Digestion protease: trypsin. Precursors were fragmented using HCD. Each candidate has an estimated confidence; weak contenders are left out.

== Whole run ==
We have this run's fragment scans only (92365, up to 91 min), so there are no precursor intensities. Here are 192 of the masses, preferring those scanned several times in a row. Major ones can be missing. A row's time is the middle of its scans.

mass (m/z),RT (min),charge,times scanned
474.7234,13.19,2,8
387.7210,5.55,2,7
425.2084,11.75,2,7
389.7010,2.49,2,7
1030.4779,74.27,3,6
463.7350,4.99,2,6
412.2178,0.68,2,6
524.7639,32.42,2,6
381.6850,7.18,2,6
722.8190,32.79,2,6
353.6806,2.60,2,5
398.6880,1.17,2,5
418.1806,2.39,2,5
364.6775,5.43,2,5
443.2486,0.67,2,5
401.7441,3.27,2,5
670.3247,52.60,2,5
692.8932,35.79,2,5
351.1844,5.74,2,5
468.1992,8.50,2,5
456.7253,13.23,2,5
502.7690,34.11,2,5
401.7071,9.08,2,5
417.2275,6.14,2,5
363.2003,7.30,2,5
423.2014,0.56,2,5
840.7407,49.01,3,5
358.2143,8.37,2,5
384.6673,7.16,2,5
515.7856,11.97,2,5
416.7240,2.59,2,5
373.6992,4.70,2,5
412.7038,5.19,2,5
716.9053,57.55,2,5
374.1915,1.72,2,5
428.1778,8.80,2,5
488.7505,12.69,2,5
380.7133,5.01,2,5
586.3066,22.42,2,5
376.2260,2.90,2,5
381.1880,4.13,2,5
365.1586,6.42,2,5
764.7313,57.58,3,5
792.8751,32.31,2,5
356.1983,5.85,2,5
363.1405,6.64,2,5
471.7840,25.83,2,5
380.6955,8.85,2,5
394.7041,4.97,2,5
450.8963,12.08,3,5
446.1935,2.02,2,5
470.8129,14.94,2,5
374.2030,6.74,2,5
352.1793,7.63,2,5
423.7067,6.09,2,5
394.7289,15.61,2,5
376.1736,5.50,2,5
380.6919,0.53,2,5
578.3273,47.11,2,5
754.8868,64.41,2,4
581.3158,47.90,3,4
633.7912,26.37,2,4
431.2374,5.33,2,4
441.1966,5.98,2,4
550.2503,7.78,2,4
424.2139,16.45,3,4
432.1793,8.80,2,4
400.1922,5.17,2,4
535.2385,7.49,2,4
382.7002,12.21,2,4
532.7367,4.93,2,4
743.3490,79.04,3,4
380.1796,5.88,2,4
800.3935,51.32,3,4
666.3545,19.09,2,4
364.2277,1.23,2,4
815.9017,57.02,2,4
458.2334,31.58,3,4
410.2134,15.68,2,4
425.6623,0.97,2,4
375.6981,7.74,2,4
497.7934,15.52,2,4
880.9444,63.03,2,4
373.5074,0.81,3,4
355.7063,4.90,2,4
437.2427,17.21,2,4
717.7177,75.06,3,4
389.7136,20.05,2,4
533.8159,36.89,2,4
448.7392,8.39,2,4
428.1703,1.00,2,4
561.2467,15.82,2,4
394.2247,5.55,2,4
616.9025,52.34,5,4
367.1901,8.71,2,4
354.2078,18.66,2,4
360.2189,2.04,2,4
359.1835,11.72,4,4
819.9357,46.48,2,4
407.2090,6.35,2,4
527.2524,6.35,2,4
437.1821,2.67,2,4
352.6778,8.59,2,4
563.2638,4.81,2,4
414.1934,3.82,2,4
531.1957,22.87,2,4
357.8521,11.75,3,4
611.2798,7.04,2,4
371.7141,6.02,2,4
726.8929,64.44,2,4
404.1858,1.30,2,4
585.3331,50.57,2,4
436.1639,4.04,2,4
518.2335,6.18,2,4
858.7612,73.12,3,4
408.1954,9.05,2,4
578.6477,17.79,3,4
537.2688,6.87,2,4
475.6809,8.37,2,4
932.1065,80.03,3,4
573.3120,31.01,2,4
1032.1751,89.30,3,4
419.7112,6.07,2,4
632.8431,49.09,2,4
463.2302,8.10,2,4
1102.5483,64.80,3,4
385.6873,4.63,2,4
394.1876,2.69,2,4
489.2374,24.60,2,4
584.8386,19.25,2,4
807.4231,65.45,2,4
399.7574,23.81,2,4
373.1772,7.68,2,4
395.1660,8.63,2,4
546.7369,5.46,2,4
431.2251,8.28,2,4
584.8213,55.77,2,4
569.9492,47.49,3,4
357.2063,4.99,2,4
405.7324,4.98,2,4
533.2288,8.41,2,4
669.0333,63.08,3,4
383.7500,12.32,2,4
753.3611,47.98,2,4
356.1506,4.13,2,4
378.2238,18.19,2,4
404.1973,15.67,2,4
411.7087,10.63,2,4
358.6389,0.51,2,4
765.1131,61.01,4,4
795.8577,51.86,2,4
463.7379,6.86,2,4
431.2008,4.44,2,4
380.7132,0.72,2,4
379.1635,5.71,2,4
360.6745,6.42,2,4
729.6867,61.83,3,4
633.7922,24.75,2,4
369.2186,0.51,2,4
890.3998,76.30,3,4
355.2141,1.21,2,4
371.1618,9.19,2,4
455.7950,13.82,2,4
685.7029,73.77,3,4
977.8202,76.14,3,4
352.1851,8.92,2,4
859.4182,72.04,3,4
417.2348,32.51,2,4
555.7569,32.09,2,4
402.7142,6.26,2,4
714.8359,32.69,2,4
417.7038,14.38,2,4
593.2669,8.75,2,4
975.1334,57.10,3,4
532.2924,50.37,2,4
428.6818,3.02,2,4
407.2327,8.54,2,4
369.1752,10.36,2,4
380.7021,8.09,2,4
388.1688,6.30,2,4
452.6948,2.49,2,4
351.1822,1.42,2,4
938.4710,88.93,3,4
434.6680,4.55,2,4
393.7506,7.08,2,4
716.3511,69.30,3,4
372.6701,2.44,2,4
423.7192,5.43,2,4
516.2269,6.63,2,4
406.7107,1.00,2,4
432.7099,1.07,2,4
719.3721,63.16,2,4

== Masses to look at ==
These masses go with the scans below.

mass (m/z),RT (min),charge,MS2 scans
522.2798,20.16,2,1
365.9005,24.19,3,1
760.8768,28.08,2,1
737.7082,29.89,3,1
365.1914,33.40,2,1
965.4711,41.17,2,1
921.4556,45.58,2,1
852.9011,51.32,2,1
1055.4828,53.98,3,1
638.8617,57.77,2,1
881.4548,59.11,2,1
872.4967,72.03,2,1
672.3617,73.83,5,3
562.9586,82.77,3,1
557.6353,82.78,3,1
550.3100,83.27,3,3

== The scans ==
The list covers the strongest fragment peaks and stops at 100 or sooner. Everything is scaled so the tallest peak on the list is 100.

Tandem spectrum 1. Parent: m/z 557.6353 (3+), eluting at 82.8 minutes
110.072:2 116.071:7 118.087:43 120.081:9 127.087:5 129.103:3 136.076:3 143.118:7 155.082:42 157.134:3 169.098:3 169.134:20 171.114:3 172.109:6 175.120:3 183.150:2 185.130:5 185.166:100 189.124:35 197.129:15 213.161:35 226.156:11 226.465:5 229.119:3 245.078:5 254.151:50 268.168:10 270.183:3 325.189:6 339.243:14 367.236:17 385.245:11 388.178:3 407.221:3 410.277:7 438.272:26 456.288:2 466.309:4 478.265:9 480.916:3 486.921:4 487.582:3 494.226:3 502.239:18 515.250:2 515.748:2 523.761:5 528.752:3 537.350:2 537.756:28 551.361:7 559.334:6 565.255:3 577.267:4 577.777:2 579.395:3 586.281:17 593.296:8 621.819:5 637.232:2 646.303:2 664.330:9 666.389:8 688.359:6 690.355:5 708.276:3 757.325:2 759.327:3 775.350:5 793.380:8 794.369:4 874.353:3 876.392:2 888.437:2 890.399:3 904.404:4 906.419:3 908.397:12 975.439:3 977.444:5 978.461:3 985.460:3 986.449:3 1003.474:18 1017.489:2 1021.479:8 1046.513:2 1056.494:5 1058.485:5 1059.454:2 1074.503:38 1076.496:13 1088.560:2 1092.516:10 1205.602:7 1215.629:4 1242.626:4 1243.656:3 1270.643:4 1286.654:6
Peak annotations:
118.087 y1
127.087 int PG-CO
155.082 int PG
157.134 int IA-CO
169.098 int AP
169.134 int PV-CO
171.114 y2-H2O
185.130 int IA
185.166 a2
189.124 y2
197.129 int PV
213.161 b2
229.119 int LD
245.078 int DE
254.151 int PGV
268.168 int LPG
270.183 y3-H2O
339.243 a4
367.236 b4
385.245 y4
438.272 int PGVIA
456.288 y5
466.309 b5
486.921 y15 3+
551.361 int PGVIAL
579.395 b6
593.296 y6
664.330 y7
775.350 y8-H2O
793.380 y8
890.399 y9-H2O
908.397 y9
1003.474 y10-H2O
1021.479 y10
1074.503 y11-H2O
1092.516 y11
1205.602 y12
1215.629 b12
1286.654 b13
Match: VLPGVIALDEADAPVAV with a sodium ion in place of a proton (+21.982 Da) (unlocalised)
Chance of being right: 90%
Runners-up: none

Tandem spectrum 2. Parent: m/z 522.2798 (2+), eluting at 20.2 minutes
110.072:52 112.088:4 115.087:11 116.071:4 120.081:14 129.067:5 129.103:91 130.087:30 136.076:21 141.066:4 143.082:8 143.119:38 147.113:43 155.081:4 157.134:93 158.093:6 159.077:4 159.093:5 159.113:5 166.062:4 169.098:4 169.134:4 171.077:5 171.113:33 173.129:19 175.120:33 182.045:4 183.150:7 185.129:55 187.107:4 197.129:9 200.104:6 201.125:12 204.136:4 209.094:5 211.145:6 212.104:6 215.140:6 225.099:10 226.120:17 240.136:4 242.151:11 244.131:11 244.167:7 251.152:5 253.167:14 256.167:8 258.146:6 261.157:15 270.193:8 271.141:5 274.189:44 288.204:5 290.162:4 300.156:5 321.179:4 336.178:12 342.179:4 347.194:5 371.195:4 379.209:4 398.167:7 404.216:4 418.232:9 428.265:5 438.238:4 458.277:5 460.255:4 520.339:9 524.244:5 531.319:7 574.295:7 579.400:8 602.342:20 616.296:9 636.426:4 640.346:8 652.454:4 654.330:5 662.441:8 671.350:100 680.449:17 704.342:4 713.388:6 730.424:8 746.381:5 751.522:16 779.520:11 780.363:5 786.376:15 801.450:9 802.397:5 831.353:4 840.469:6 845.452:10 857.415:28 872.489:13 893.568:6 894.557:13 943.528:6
Peak annotations: no ion series assigned
Match: none found
Part of the spectrum fits: ALADPNADVR, charge 2, m/z 521.27; its peaks: y1 175.120, b2 185.129, b3 256.167, y2 274.189, b4 371.195, y5 574.295, y6 671.350, y7 786.376, y8 857.415

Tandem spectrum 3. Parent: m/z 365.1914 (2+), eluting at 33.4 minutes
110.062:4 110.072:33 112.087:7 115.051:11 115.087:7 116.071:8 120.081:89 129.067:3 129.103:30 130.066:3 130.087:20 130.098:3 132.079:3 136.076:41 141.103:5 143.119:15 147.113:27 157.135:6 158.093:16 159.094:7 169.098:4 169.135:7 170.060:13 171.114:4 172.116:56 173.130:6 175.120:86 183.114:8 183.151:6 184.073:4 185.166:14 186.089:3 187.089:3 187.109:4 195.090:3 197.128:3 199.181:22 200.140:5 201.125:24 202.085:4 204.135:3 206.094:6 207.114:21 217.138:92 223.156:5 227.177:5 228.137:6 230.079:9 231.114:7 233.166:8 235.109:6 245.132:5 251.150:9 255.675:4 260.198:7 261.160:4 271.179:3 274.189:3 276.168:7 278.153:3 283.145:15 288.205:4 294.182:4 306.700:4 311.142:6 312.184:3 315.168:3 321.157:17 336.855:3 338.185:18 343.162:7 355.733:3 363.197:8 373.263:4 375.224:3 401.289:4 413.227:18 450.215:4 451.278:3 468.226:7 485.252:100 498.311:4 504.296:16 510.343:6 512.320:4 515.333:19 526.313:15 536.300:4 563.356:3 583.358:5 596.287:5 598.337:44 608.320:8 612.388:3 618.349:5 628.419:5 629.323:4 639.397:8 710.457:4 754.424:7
Peak annotations:
110.072 immonium H
129.103 y1-H2O
130.087 y1-NH3
147.113 y1
187.109 y2-NH3
204.135 y2
217.138 a2
245.132 b2
261.160 y3
338.185 int LSH
468.226 y5-NH3
485.252 y5
598.337 y6
Match: MLSHGGK
Chance of being right: 50%
Runners-up: none

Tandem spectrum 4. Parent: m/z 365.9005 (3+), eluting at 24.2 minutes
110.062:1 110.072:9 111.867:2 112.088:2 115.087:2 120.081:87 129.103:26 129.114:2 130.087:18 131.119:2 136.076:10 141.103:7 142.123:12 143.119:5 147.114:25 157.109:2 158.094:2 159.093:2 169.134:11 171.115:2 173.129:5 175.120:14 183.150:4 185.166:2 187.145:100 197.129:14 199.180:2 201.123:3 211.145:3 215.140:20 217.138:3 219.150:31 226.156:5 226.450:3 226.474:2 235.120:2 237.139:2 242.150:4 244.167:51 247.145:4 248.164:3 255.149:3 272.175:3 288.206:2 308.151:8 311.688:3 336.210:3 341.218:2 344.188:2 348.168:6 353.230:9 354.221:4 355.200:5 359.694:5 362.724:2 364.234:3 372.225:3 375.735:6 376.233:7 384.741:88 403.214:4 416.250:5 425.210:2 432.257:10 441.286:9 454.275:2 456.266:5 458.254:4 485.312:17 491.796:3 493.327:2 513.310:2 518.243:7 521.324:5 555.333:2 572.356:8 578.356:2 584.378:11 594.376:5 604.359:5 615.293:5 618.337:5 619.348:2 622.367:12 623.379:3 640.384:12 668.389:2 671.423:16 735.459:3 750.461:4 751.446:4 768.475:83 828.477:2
Peak annotations:
112.088 immonium R-NH3
129.103 y1-H2O
129.114 immonium R
130.087 y1-NH3
147.114 y1
183.150 int LP-CO
187.145 a2
197.129 b2-H2O
211.145 int LP
215.140 b2
248.164 y2
336.210 y6 2+
353.230 int PVR
375.735 y7-H2O 2+
376.233 y7-NH3 2+
384.741 y7 2+
416.250 y4
441.286 y8 2+
521.324 int PVRPA
555.333 y5-NH3
572.356 y5
622.367 int PVRPAT
671.423 y6
750.461 y7-H2O
751.446 y7-NH3
768.475 y7
Match: ITLPVRPATK
Chance of being right: 99%
Runners-up: none

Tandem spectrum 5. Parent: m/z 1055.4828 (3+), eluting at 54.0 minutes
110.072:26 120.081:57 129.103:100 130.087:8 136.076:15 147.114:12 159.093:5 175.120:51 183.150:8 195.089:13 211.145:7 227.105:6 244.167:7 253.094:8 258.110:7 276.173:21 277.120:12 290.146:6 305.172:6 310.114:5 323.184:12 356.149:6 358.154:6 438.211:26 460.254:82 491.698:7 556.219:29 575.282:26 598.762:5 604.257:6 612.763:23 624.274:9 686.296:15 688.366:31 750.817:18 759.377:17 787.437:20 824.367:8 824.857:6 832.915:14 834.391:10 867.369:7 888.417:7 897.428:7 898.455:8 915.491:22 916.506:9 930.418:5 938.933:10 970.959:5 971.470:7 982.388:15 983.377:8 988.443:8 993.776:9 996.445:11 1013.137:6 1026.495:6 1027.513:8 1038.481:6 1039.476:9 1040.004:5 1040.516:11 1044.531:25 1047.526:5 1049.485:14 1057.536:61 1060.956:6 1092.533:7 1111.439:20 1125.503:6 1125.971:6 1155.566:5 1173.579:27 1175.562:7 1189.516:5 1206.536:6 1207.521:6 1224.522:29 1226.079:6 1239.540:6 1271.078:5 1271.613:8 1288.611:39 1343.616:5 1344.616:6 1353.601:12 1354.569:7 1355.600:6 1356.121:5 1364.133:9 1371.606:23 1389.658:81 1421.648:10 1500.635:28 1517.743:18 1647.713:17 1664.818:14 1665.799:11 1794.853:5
Peak annotations:
110.072 immonium H
120.081 immonium F
175.120 y1
195.089 int GH
253.094 int HD
258.110 int EQ
276.173 int FK
277.120 int FE
290.146 y2
305.172 b3-H2O
310.114 int GHD
323.184 b3
438.211 b4
460.254 y4
491.698 b9 2+
556.219 b10 2+
575.282 y5
604.257 b11-NH3 2+
612.763 b11 2+
624.274 b6
686.296 b12 2+
688.366 y6
750.817 b13 2+
759.377 y13 2+
787.437 y7
832.915 y14 2+
867.369 b8
888.417 y15-H2O 2+
897.428 y15 2+
898.455 y8-NH3
915.491 y8
930.418 b16-NH3 2+
938.933 b16 2+
970.959 y16 2+
982.388 b9
993.776 y25 3+
996.445 b17 2+
1027.513 y17 2+
1044.531 y9
1049.485 precursor-H2O 3+
1060.956 b18 2+
1111.439 b10
1155.566 y10-H2O
1173.579 y10
1189.516 b20 2+
1224.522 b11
1271.078 y21 2+
1288.611 y11
1354.569 b12-NH3
1355.600 y23-NH3 2+
1364.133 y23 2+
1371.606 b12
1389.658 y12
1421.648 y24 2+
1500.635 b13
1517.743 y13
1647.713 b14
1664.818 y14
Match: KGHDGENEDELFEFKTDEEQVIDGLDR
Chance of being right: 99%
Runners-up: none

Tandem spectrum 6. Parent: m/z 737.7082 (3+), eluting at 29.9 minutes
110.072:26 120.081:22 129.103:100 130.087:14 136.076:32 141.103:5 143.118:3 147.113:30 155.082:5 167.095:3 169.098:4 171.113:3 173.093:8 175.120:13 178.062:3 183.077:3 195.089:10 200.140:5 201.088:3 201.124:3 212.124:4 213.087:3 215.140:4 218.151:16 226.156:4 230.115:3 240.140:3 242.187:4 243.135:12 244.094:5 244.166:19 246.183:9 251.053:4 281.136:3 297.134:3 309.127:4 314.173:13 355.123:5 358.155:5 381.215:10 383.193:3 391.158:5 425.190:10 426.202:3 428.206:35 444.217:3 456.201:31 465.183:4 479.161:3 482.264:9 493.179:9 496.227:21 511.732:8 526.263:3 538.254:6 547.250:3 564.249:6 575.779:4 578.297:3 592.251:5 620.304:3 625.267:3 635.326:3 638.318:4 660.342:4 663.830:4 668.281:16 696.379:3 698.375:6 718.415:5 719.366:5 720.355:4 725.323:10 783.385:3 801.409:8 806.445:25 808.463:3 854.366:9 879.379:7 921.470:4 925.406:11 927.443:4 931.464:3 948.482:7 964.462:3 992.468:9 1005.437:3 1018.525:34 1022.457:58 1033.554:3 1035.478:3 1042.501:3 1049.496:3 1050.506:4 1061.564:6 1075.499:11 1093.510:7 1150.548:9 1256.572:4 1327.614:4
Peak annotations:
120.081 immonium F
136.076 immonium Y
175.120 y1
511.732 y9 2+
575.779 y10 2+
725.323 y6
801.409 b7
854.366 y7
925.406 y8
931.464 b8-NH3
948.482 b8
1005.437 y9-NH3
1022.457 y9
1061.564 b9
1150.548 y10
Match: KTQSINEFLKPAEGENYSR
Chance of being right: 99%
Runners-up: none

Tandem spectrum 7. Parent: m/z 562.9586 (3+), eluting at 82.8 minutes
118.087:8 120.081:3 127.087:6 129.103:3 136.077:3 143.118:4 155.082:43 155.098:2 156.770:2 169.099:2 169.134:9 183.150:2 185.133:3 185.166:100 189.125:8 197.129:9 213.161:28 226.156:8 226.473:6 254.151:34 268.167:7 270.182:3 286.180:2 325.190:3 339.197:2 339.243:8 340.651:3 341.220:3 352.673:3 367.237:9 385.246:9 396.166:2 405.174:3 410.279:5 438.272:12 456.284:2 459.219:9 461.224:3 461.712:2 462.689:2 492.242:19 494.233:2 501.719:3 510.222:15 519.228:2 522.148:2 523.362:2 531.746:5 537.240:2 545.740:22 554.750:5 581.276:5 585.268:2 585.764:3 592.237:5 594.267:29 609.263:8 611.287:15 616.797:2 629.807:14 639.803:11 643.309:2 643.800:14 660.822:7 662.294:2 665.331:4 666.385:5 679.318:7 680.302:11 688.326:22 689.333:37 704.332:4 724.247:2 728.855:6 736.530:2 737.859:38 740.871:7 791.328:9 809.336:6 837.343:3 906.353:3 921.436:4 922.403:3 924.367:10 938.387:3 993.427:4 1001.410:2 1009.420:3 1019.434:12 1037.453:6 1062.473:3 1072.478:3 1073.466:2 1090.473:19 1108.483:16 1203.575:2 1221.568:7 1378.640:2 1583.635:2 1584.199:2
Relative to scan 1, the neutral mass is about 15.97 Da heavier. Recurring here: scan 1's b2, b4, y1, y2, y4 and y5. Moved by the same mass: scan 1's y6 to 609.263, y7 to 680.302, y8 to 809.336, y9 to 924.367, y10 to 1037.453.
Peak annotations:
118.087 y1
185.166 a2
189.125 y2
213.161 b2
254.151 int PGV
268.167 int LPG
270.182 y3-H2O
339.243 a4
341.220 int GVIA
367.237 b4
385.246 y4
438.272 int PGVIA
456.284 y5
492.242 y15 3+
609.263 y6
662.294 y7-H2O
680.302 y7
791.328 y8-H2O
809.336 y8
906.353 y9-H2O
924.367 y9
1019.434 y10-H2O
1037.453 y10
1090.473 y11-H2O
1108.483 y11
1203.575 y12-H2O
1221.568 y12
Match: VLPGVIALDEADAPVAV with a calcium ion in place of two protons (+37.947 Da); the site is not settled
Chance of being right: 90%
Runners-up: none

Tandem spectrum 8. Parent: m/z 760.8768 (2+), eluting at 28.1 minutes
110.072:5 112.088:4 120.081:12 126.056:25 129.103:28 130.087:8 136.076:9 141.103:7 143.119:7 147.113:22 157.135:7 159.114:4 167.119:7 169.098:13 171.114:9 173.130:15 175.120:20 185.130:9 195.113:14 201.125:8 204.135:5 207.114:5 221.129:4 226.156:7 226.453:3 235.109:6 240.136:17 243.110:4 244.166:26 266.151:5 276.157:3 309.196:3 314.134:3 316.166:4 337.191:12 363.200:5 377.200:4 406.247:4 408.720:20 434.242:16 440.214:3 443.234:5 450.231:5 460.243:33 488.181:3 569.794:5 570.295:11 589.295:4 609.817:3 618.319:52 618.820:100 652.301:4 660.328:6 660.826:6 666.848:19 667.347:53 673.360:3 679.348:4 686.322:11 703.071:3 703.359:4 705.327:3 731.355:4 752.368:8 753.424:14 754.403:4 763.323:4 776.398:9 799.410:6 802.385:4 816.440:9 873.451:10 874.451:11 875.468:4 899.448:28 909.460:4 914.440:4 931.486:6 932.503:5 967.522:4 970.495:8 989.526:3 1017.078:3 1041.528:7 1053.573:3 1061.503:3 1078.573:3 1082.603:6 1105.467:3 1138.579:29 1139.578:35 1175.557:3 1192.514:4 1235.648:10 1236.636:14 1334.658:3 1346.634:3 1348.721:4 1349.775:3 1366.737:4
Peak annotations:
112.088 immonium R-NH3
120.081 immonium F
173.130 a2
175.120 y1
201.125 b2
408.720 y7 2+
443.234 y3-NH3
589.295 y4
652.301 y11-NH3 2+
660.826 y11 2+
686.322 y6-NH3
703.359 y6
705.327 b6
752.368 precursor-NH3 2+
799.410 y7-NH3
816.440 y7
914.440 b9-H2O
1061.503 b10
1175.557 y10-NH3
1346.634 b12
Match: SLQNFDIGGERER
Chance of being right: 90%
Runners-up: none

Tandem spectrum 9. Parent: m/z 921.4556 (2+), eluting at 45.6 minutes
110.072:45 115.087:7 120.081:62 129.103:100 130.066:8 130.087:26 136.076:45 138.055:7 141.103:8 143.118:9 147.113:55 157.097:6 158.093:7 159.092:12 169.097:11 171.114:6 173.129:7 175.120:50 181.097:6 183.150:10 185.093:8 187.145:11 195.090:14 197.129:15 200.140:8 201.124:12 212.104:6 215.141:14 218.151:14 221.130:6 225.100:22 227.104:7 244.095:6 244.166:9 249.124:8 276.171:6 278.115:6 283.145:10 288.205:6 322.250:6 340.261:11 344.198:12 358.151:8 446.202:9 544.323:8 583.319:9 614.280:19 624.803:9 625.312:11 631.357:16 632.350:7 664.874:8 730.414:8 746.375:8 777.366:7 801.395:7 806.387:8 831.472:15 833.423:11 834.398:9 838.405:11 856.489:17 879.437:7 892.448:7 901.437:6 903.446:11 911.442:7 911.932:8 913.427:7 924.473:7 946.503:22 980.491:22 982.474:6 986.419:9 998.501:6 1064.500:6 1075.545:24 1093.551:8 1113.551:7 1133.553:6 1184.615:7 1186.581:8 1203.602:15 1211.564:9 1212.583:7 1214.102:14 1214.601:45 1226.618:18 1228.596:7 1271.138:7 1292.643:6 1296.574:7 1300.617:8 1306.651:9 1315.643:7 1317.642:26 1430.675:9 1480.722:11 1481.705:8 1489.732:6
Peak annotations:
120.081 immonium F
136.076 immonium Y
158.093 y1-NH3
175.120 y1
187.145 a2
197.129 b2-H2O
215.141 b2
288.205 y2
344.198 b3-H2O
631.357 y5
831.472 y7
946.503 y8
1075.545 y9
1186.581 y10-NH3
1203.602 y10
1211.564 b10
1300.617 y11-NH3
1317.642 y11
1480.722 y12
Match: ITFYNQEDTVTNQLR
Chance of being right: 99%
Runners-up: none

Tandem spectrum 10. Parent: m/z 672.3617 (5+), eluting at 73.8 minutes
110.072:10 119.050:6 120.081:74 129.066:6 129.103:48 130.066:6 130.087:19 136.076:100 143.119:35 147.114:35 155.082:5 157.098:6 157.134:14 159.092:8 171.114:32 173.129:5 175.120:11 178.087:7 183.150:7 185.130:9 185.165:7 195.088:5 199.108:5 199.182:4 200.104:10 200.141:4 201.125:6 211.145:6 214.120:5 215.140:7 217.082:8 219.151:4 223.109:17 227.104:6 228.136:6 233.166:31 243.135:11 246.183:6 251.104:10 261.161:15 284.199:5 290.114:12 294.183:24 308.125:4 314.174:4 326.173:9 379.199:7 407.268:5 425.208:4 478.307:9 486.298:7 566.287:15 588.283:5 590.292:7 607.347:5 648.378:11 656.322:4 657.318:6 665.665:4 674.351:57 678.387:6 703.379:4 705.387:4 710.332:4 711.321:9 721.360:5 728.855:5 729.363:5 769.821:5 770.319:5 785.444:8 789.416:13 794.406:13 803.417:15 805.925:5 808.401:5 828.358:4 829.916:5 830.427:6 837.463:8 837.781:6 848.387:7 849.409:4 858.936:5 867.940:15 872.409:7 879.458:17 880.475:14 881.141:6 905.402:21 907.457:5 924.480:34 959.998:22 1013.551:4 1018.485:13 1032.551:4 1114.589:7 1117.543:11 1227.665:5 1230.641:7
Peak annotations: no ion series assigned
Match: no peptide assigned

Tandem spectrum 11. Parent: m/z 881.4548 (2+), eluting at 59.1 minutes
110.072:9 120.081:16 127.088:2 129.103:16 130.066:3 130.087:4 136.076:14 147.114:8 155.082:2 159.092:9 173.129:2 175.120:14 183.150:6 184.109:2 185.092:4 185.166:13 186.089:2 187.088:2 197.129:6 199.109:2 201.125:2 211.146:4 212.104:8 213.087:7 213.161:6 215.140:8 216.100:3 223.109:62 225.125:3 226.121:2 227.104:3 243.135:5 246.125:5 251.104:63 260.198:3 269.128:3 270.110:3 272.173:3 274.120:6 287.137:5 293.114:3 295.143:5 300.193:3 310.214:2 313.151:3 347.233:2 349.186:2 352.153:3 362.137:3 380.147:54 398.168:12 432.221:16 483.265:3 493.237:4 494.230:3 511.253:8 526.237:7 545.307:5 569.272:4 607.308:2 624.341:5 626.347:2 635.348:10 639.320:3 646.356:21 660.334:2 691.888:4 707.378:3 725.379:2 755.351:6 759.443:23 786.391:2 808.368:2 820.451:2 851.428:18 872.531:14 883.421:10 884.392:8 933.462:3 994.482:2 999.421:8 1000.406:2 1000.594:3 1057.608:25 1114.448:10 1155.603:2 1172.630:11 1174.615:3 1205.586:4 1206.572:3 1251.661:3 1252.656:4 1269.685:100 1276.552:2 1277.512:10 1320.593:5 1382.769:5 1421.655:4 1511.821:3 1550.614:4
Peak annotations:
136.076 immonium Y
175.120 y1
183.150 int LP-CO
185.092 int PD-CO
186.089 int GQ
197.129 int IT-H2O
211.146 int LP
213.087 int PD
215.140 int IT
223.109 a2
225.125 int EL-H2O
243.135 int EL
251.104 b2
270.110 int PDG
287.137 y2-NH3
293.114 int YE
352.153 a3
362.137 b3-H2O
380.147 b3
398.168 int PDGQ
432.221 y4
493.237 b4
511.253 int PDGQI
545.307 y5
624.341 int PDGQII
626.347 y12-H2O 2+
635.348 y12 2+
646.356 y6
691.888 y13 2+
759.443 y7
872.531 y8
1000.594 y9
1057.608 y10
1155.603 y11-NH3
1172.630 y11
1251.661 y12-H2O
1252.656 y12-NH3
1269.685 y12
1382.769 y13
1511.821 y14
Match: SYELPDGQIITIGAER
Chance of being right: 99%
Runners-up: none

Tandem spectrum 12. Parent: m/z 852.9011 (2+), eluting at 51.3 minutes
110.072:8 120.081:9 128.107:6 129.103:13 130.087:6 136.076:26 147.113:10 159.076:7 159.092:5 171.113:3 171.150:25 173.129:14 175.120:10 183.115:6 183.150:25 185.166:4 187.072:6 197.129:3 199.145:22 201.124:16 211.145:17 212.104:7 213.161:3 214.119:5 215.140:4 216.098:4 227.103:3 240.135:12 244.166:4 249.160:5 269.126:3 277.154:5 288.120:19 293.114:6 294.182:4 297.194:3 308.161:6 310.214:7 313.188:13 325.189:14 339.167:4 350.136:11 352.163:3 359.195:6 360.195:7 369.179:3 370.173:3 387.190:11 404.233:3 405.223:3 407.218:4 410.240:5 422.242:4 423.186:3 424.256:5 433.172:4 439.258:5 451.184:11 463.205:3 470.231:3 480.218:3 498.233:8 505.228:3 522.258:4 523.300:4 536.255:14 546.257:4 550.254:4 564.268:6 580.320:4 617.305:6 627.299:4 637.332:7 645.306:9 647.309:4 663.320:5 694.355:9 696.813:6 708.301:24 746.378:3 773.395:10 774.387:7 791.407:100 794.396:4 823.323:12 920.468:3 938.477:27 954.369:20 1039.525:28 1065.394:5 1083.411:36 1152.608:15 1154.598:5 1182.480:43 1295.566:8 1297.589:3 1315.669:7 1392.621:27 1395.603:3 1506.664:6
Peak annotations:
171.150 a2
175.120 y1
199.145 b2
310.214 int PIV
313.188 b3
325.189 int NPI
410.240 b4
424.256 int VNPI
439.258 int PIVE
536.255 y4
696.813 y12 2+
708.301 y6
823.323 y7
954.369 y8
1065.394 y9-H2O
1083.411 y9
1182.480 y10
1295.566 y11
1392.621 y12
1506.664 y13
Match: VVNPIVEMDGDEMTR
Chance of being right: 99%
Runners-up: none
Another precursor seems to contribute: VTGEYLTFPGGGTQFK, charge 2, m/z 851.43; its peaks: y1 147.113, b2 201.124, y2 294.182, b4 387.190, y3 422.242, b5 550.254, y6 637.332, y7 694.355, y8 791.407, y9 938.477, y10 1039.525, y11 1152.608, y12 1315.669

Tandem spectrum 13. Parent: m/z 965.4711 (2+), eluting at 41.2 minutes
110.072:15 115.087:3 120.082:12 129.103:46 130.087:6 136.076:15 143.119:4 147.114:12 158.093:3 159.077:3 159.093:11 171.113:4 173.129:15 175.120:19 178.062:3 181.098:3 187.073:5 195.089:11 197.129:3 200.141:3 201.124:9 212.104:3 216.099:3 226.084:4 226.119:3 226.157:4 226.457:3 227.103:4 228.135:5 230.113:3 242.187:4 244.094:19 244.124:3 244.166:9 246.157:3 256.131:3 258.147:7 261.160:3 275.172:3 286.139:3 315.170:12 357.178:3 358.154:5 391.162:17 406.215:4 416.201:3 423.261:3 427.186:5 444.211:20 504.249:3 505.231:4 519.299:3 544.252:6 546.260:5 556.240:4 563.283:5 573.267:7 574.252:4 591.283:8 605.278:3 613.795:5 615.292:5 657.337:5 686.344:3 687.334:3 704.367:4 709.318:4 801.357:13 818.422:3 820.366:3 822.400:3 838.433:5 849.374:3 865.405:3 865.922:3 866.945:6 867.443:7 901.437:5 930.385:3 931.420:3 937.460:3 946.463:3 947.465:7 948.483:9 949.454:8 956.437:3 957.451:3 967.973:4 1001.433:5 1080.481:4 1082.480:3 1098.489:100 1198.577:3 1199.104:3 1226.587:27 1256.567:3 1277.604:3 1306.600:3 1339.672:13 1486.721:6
Peak annotations:
120.082 immonium F
136.076 immonium Y
158.093 y1-NH3
159.077 int EG-CO
173.129 a2
175.120 y1
187.073 int EG
200.141 int IN-CO
201.124 b2
216.099 int NE-CO
226.084 int NE-H2O
226.157 int KP
228.135 int IN
242.187 int LK
244.094 int NE
261.160 int FL
315.170 b3
357.178 int INE
391.162 int NEF
427.186 b4-NH3
444.211 b4
504.249 int INEF
563.283 a5
573.267 b5-H2O
574.252 b5-NH3
591.283 b5
605.278 y10-NH3 2+
613.795 y10 2+
615.292 y4
687.334 b6-NH3
704.367 b6
801.357 y6
865.405 y14 2+
1001.433 y8
1080.481 y9-H2O
1098.489 y9
1226.587 y10
1339.672 y11
1486.721 y12
Match: SINEFLKPAEGENYYR
Chance of being right: 99%
Runners-up: none

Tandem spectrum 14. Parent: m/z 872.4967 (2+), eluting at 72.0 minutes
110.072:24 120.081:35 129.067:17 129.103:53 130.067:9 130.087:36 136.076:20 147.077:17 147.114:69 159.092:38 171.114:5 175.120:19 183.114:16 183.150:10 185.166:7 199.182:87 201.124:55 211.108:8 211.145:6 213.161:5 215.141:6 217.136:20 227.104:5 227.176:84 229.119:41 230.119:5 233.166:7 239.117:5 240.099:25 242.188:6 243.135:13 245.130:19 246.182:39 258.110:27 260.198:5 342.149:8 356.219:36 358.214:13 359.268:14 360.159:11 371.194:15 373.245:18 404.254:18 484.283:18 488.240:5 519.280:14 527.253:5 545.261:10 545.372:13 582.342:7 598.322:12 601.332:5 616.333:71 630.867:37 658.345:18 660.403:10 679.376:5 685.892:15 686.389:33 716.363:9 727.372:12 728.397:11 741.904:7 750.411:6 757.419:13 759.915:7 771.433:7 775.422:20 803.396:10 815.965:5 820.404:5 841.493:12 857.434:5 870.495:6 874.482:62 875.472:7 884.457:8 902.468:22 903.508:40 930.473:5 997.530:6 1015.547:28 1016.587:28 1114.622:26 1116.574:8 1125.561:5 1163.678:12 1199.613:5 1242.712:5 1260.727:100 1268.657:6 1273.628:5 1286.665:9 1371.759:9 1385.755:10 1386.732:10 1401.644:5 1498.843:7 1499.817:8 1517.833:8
Peak annotations:
120.081 immonium F
129.103 y1-H2O
130.087 y1-NH3
147.114 y1
185.166 int VL-CO
199.182 a2
213.161 int VL
215.141 int LE-CO
217.136 int PF-CO
227.176 b2
240.099 int EQ-H2O
242.188 int IK
243.135 int LE
245.130 int PF
246.182 y2
258.110 int EQ
356.219 b3
358.214 int PFI
359.268 y3
371.194 int LEQ
484.283 b4
545.372 y5
582.342 y10 2+
630.867 y11 2+
660.403 y6
685.892 y12-H2O 2+
686.389 y12-NH3 2+
716.363 int PFIKDD
728.397 b6
750.411 y13-H2O 2+
757.419 y7-H2O
775.422 y7
815.965 y14 2+
841.493 b7
903.508 y8
1016.587 y9
1163.678 y10
1199.613 b10
1242.712 y11-H2O
1260.727 y11
1268.657 b11-H2O
1286.665 b11
1371.759 y12-NH3
1385.755 b12
1498.843 b13
1499.817 y13-H2O
1517.833 y13
Match: LLEQPFIKDDSVLVK
Chance of being right: 99%
Runners-up: none

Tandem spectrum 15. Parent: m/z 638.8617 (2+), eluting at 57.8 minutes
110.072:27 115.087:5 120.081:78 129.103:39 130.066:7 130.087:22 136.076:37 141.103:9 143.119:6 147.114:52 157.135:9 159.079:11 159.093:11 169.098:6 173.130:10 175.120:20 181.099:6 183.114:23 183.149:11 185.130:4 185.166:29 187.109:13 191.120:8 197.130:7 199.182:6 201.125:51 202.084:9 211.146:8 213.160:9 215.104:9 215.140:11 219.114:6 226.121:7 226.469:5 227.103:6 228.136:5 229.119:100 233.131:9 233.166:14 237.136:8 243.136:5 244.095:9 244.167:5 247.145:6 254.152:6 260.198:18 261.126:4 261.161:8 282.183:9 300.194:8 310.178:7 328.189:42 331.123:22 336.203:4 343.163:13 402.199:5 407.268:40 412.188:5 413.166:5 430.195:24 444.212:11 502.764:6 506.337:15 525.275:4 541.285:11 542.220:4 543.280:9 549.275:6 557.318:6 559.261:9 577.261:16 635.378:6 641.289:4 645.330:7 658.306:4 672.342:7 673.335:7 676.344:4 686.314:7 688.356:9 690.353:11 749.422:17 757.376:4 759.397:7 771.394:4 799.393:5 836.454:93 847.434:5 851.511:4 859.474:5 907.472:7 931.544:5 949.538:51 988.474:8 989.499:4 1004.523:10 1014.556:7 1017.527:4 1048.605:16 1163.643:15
Peak annotations:
120.081 immonium F
129.103 y1-H2O
130.087 y1-NH3
147.114 y1
185.166 int VL-CO
187.109 int DV-CO
201.125 a2
202.084 int SN
213.160 int VL
215.104 int DV
229.119 b2
233.166 int FI-CO
244.095 int NE
247.145 int VF
260.198 y2
261.161 int FI
300.194 a3
310.178 b3-H2O
328.189 b3
343.163 int NEV
407.268 y3
430.195 int SNEV
444.212 int LSNE
506.337 y4
635.378 y5
749.422 y6
771.394 b7
836.454 y7
949.538 y8
1017.527 b9
1048.605 y9
1163.643 y10
Match: LDVLSNEVFIK
Chance of being right: 99%
Runners-up: none

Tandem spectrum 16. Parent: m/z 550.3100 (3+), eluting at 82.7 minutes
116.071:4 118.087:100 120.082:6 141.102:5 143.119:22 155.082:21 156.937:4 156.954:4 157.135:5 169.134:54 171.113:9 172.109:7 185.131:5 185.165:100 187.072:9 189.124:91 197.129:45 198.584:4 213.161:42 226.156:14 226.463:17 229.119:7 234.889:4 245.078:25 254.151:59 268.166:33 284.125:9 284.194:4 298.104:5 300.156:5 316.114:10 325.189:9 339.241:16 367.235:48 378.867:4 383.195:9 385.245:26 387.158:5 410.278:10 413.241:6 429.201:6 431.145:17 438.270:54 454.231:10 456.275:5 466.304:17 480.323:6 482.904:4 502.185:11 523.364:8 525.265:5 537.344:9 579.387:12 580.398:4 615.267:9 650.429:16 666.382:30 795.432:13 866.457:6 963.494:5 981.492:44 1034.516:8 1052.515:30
Relative to scan 1, the neutral mass is about 21.98 Da lighter. Recurring here: that scan's b2, b4, b5, b6, y1, y2 and y4.
Peak annotations:
118.087 y1
155.082 int PG
157.135 int IA-CO
169.134 int PV-CO
171.113 y2-H2O
185.131 int IA
185.165 a2
187.072 int AD
189.124 y2
197.129 int PV
213.161 b2
229.119 int LD
245.078 int DE
254.151 int PGV
268.166 int LPG
284.125 int DAP
298.104 int DEA-H2O
300.156 int ALD
316.114 int DEA
339.241 a4
367.235 b4
383.195 int DAPV
385.245 y4
413.241 int IALD
429.201 int ALDE
431.145 int DEAD
438.270 int PGVIA
466.304 b5
579.387 b6
650.429 b7
981.492 y10-H2O
Match: VLPGVIALDEADAPVAV
Chance of being right: 99%
Runners-up: none

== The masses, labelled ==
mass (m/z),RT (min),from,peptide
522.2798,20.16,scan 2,unassigned
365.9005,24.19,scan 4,ITLPVRPATK
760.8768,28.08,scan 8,SLQNFDIGGERER
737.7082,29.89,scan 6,KTQSINEFLKPAEGENYSR
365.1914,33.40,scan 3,MLSHGGK (uncertain)
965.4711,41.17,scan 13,SINEFLKPAEGENYYR
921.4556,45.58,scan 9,ITFYNQEDTVTNQLR
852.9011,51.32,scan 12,VVNPIVEMDGDEMTR
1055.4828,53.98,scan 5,KGHDGENEDELFEFKTDEEQVIDGLDR
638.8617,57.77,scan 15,LDVLSNEVFIK
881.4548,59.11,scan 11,SYELPDGQIITIGAER
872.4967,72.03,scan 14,LLEQPFIKDDSVLVK
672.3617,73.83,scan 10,unassigned
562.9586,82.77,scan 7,VLPGVIALDEADAPVAV with a calcium ion in place of two protons (+37.947 Da) (unlocalised)
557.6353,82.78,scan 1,VLPGVIALDEADAPVAV + a sodium ion in place of a proton (+21.982 Da) (site open)
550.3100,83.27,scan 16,VLPGVIALDEADAPVAV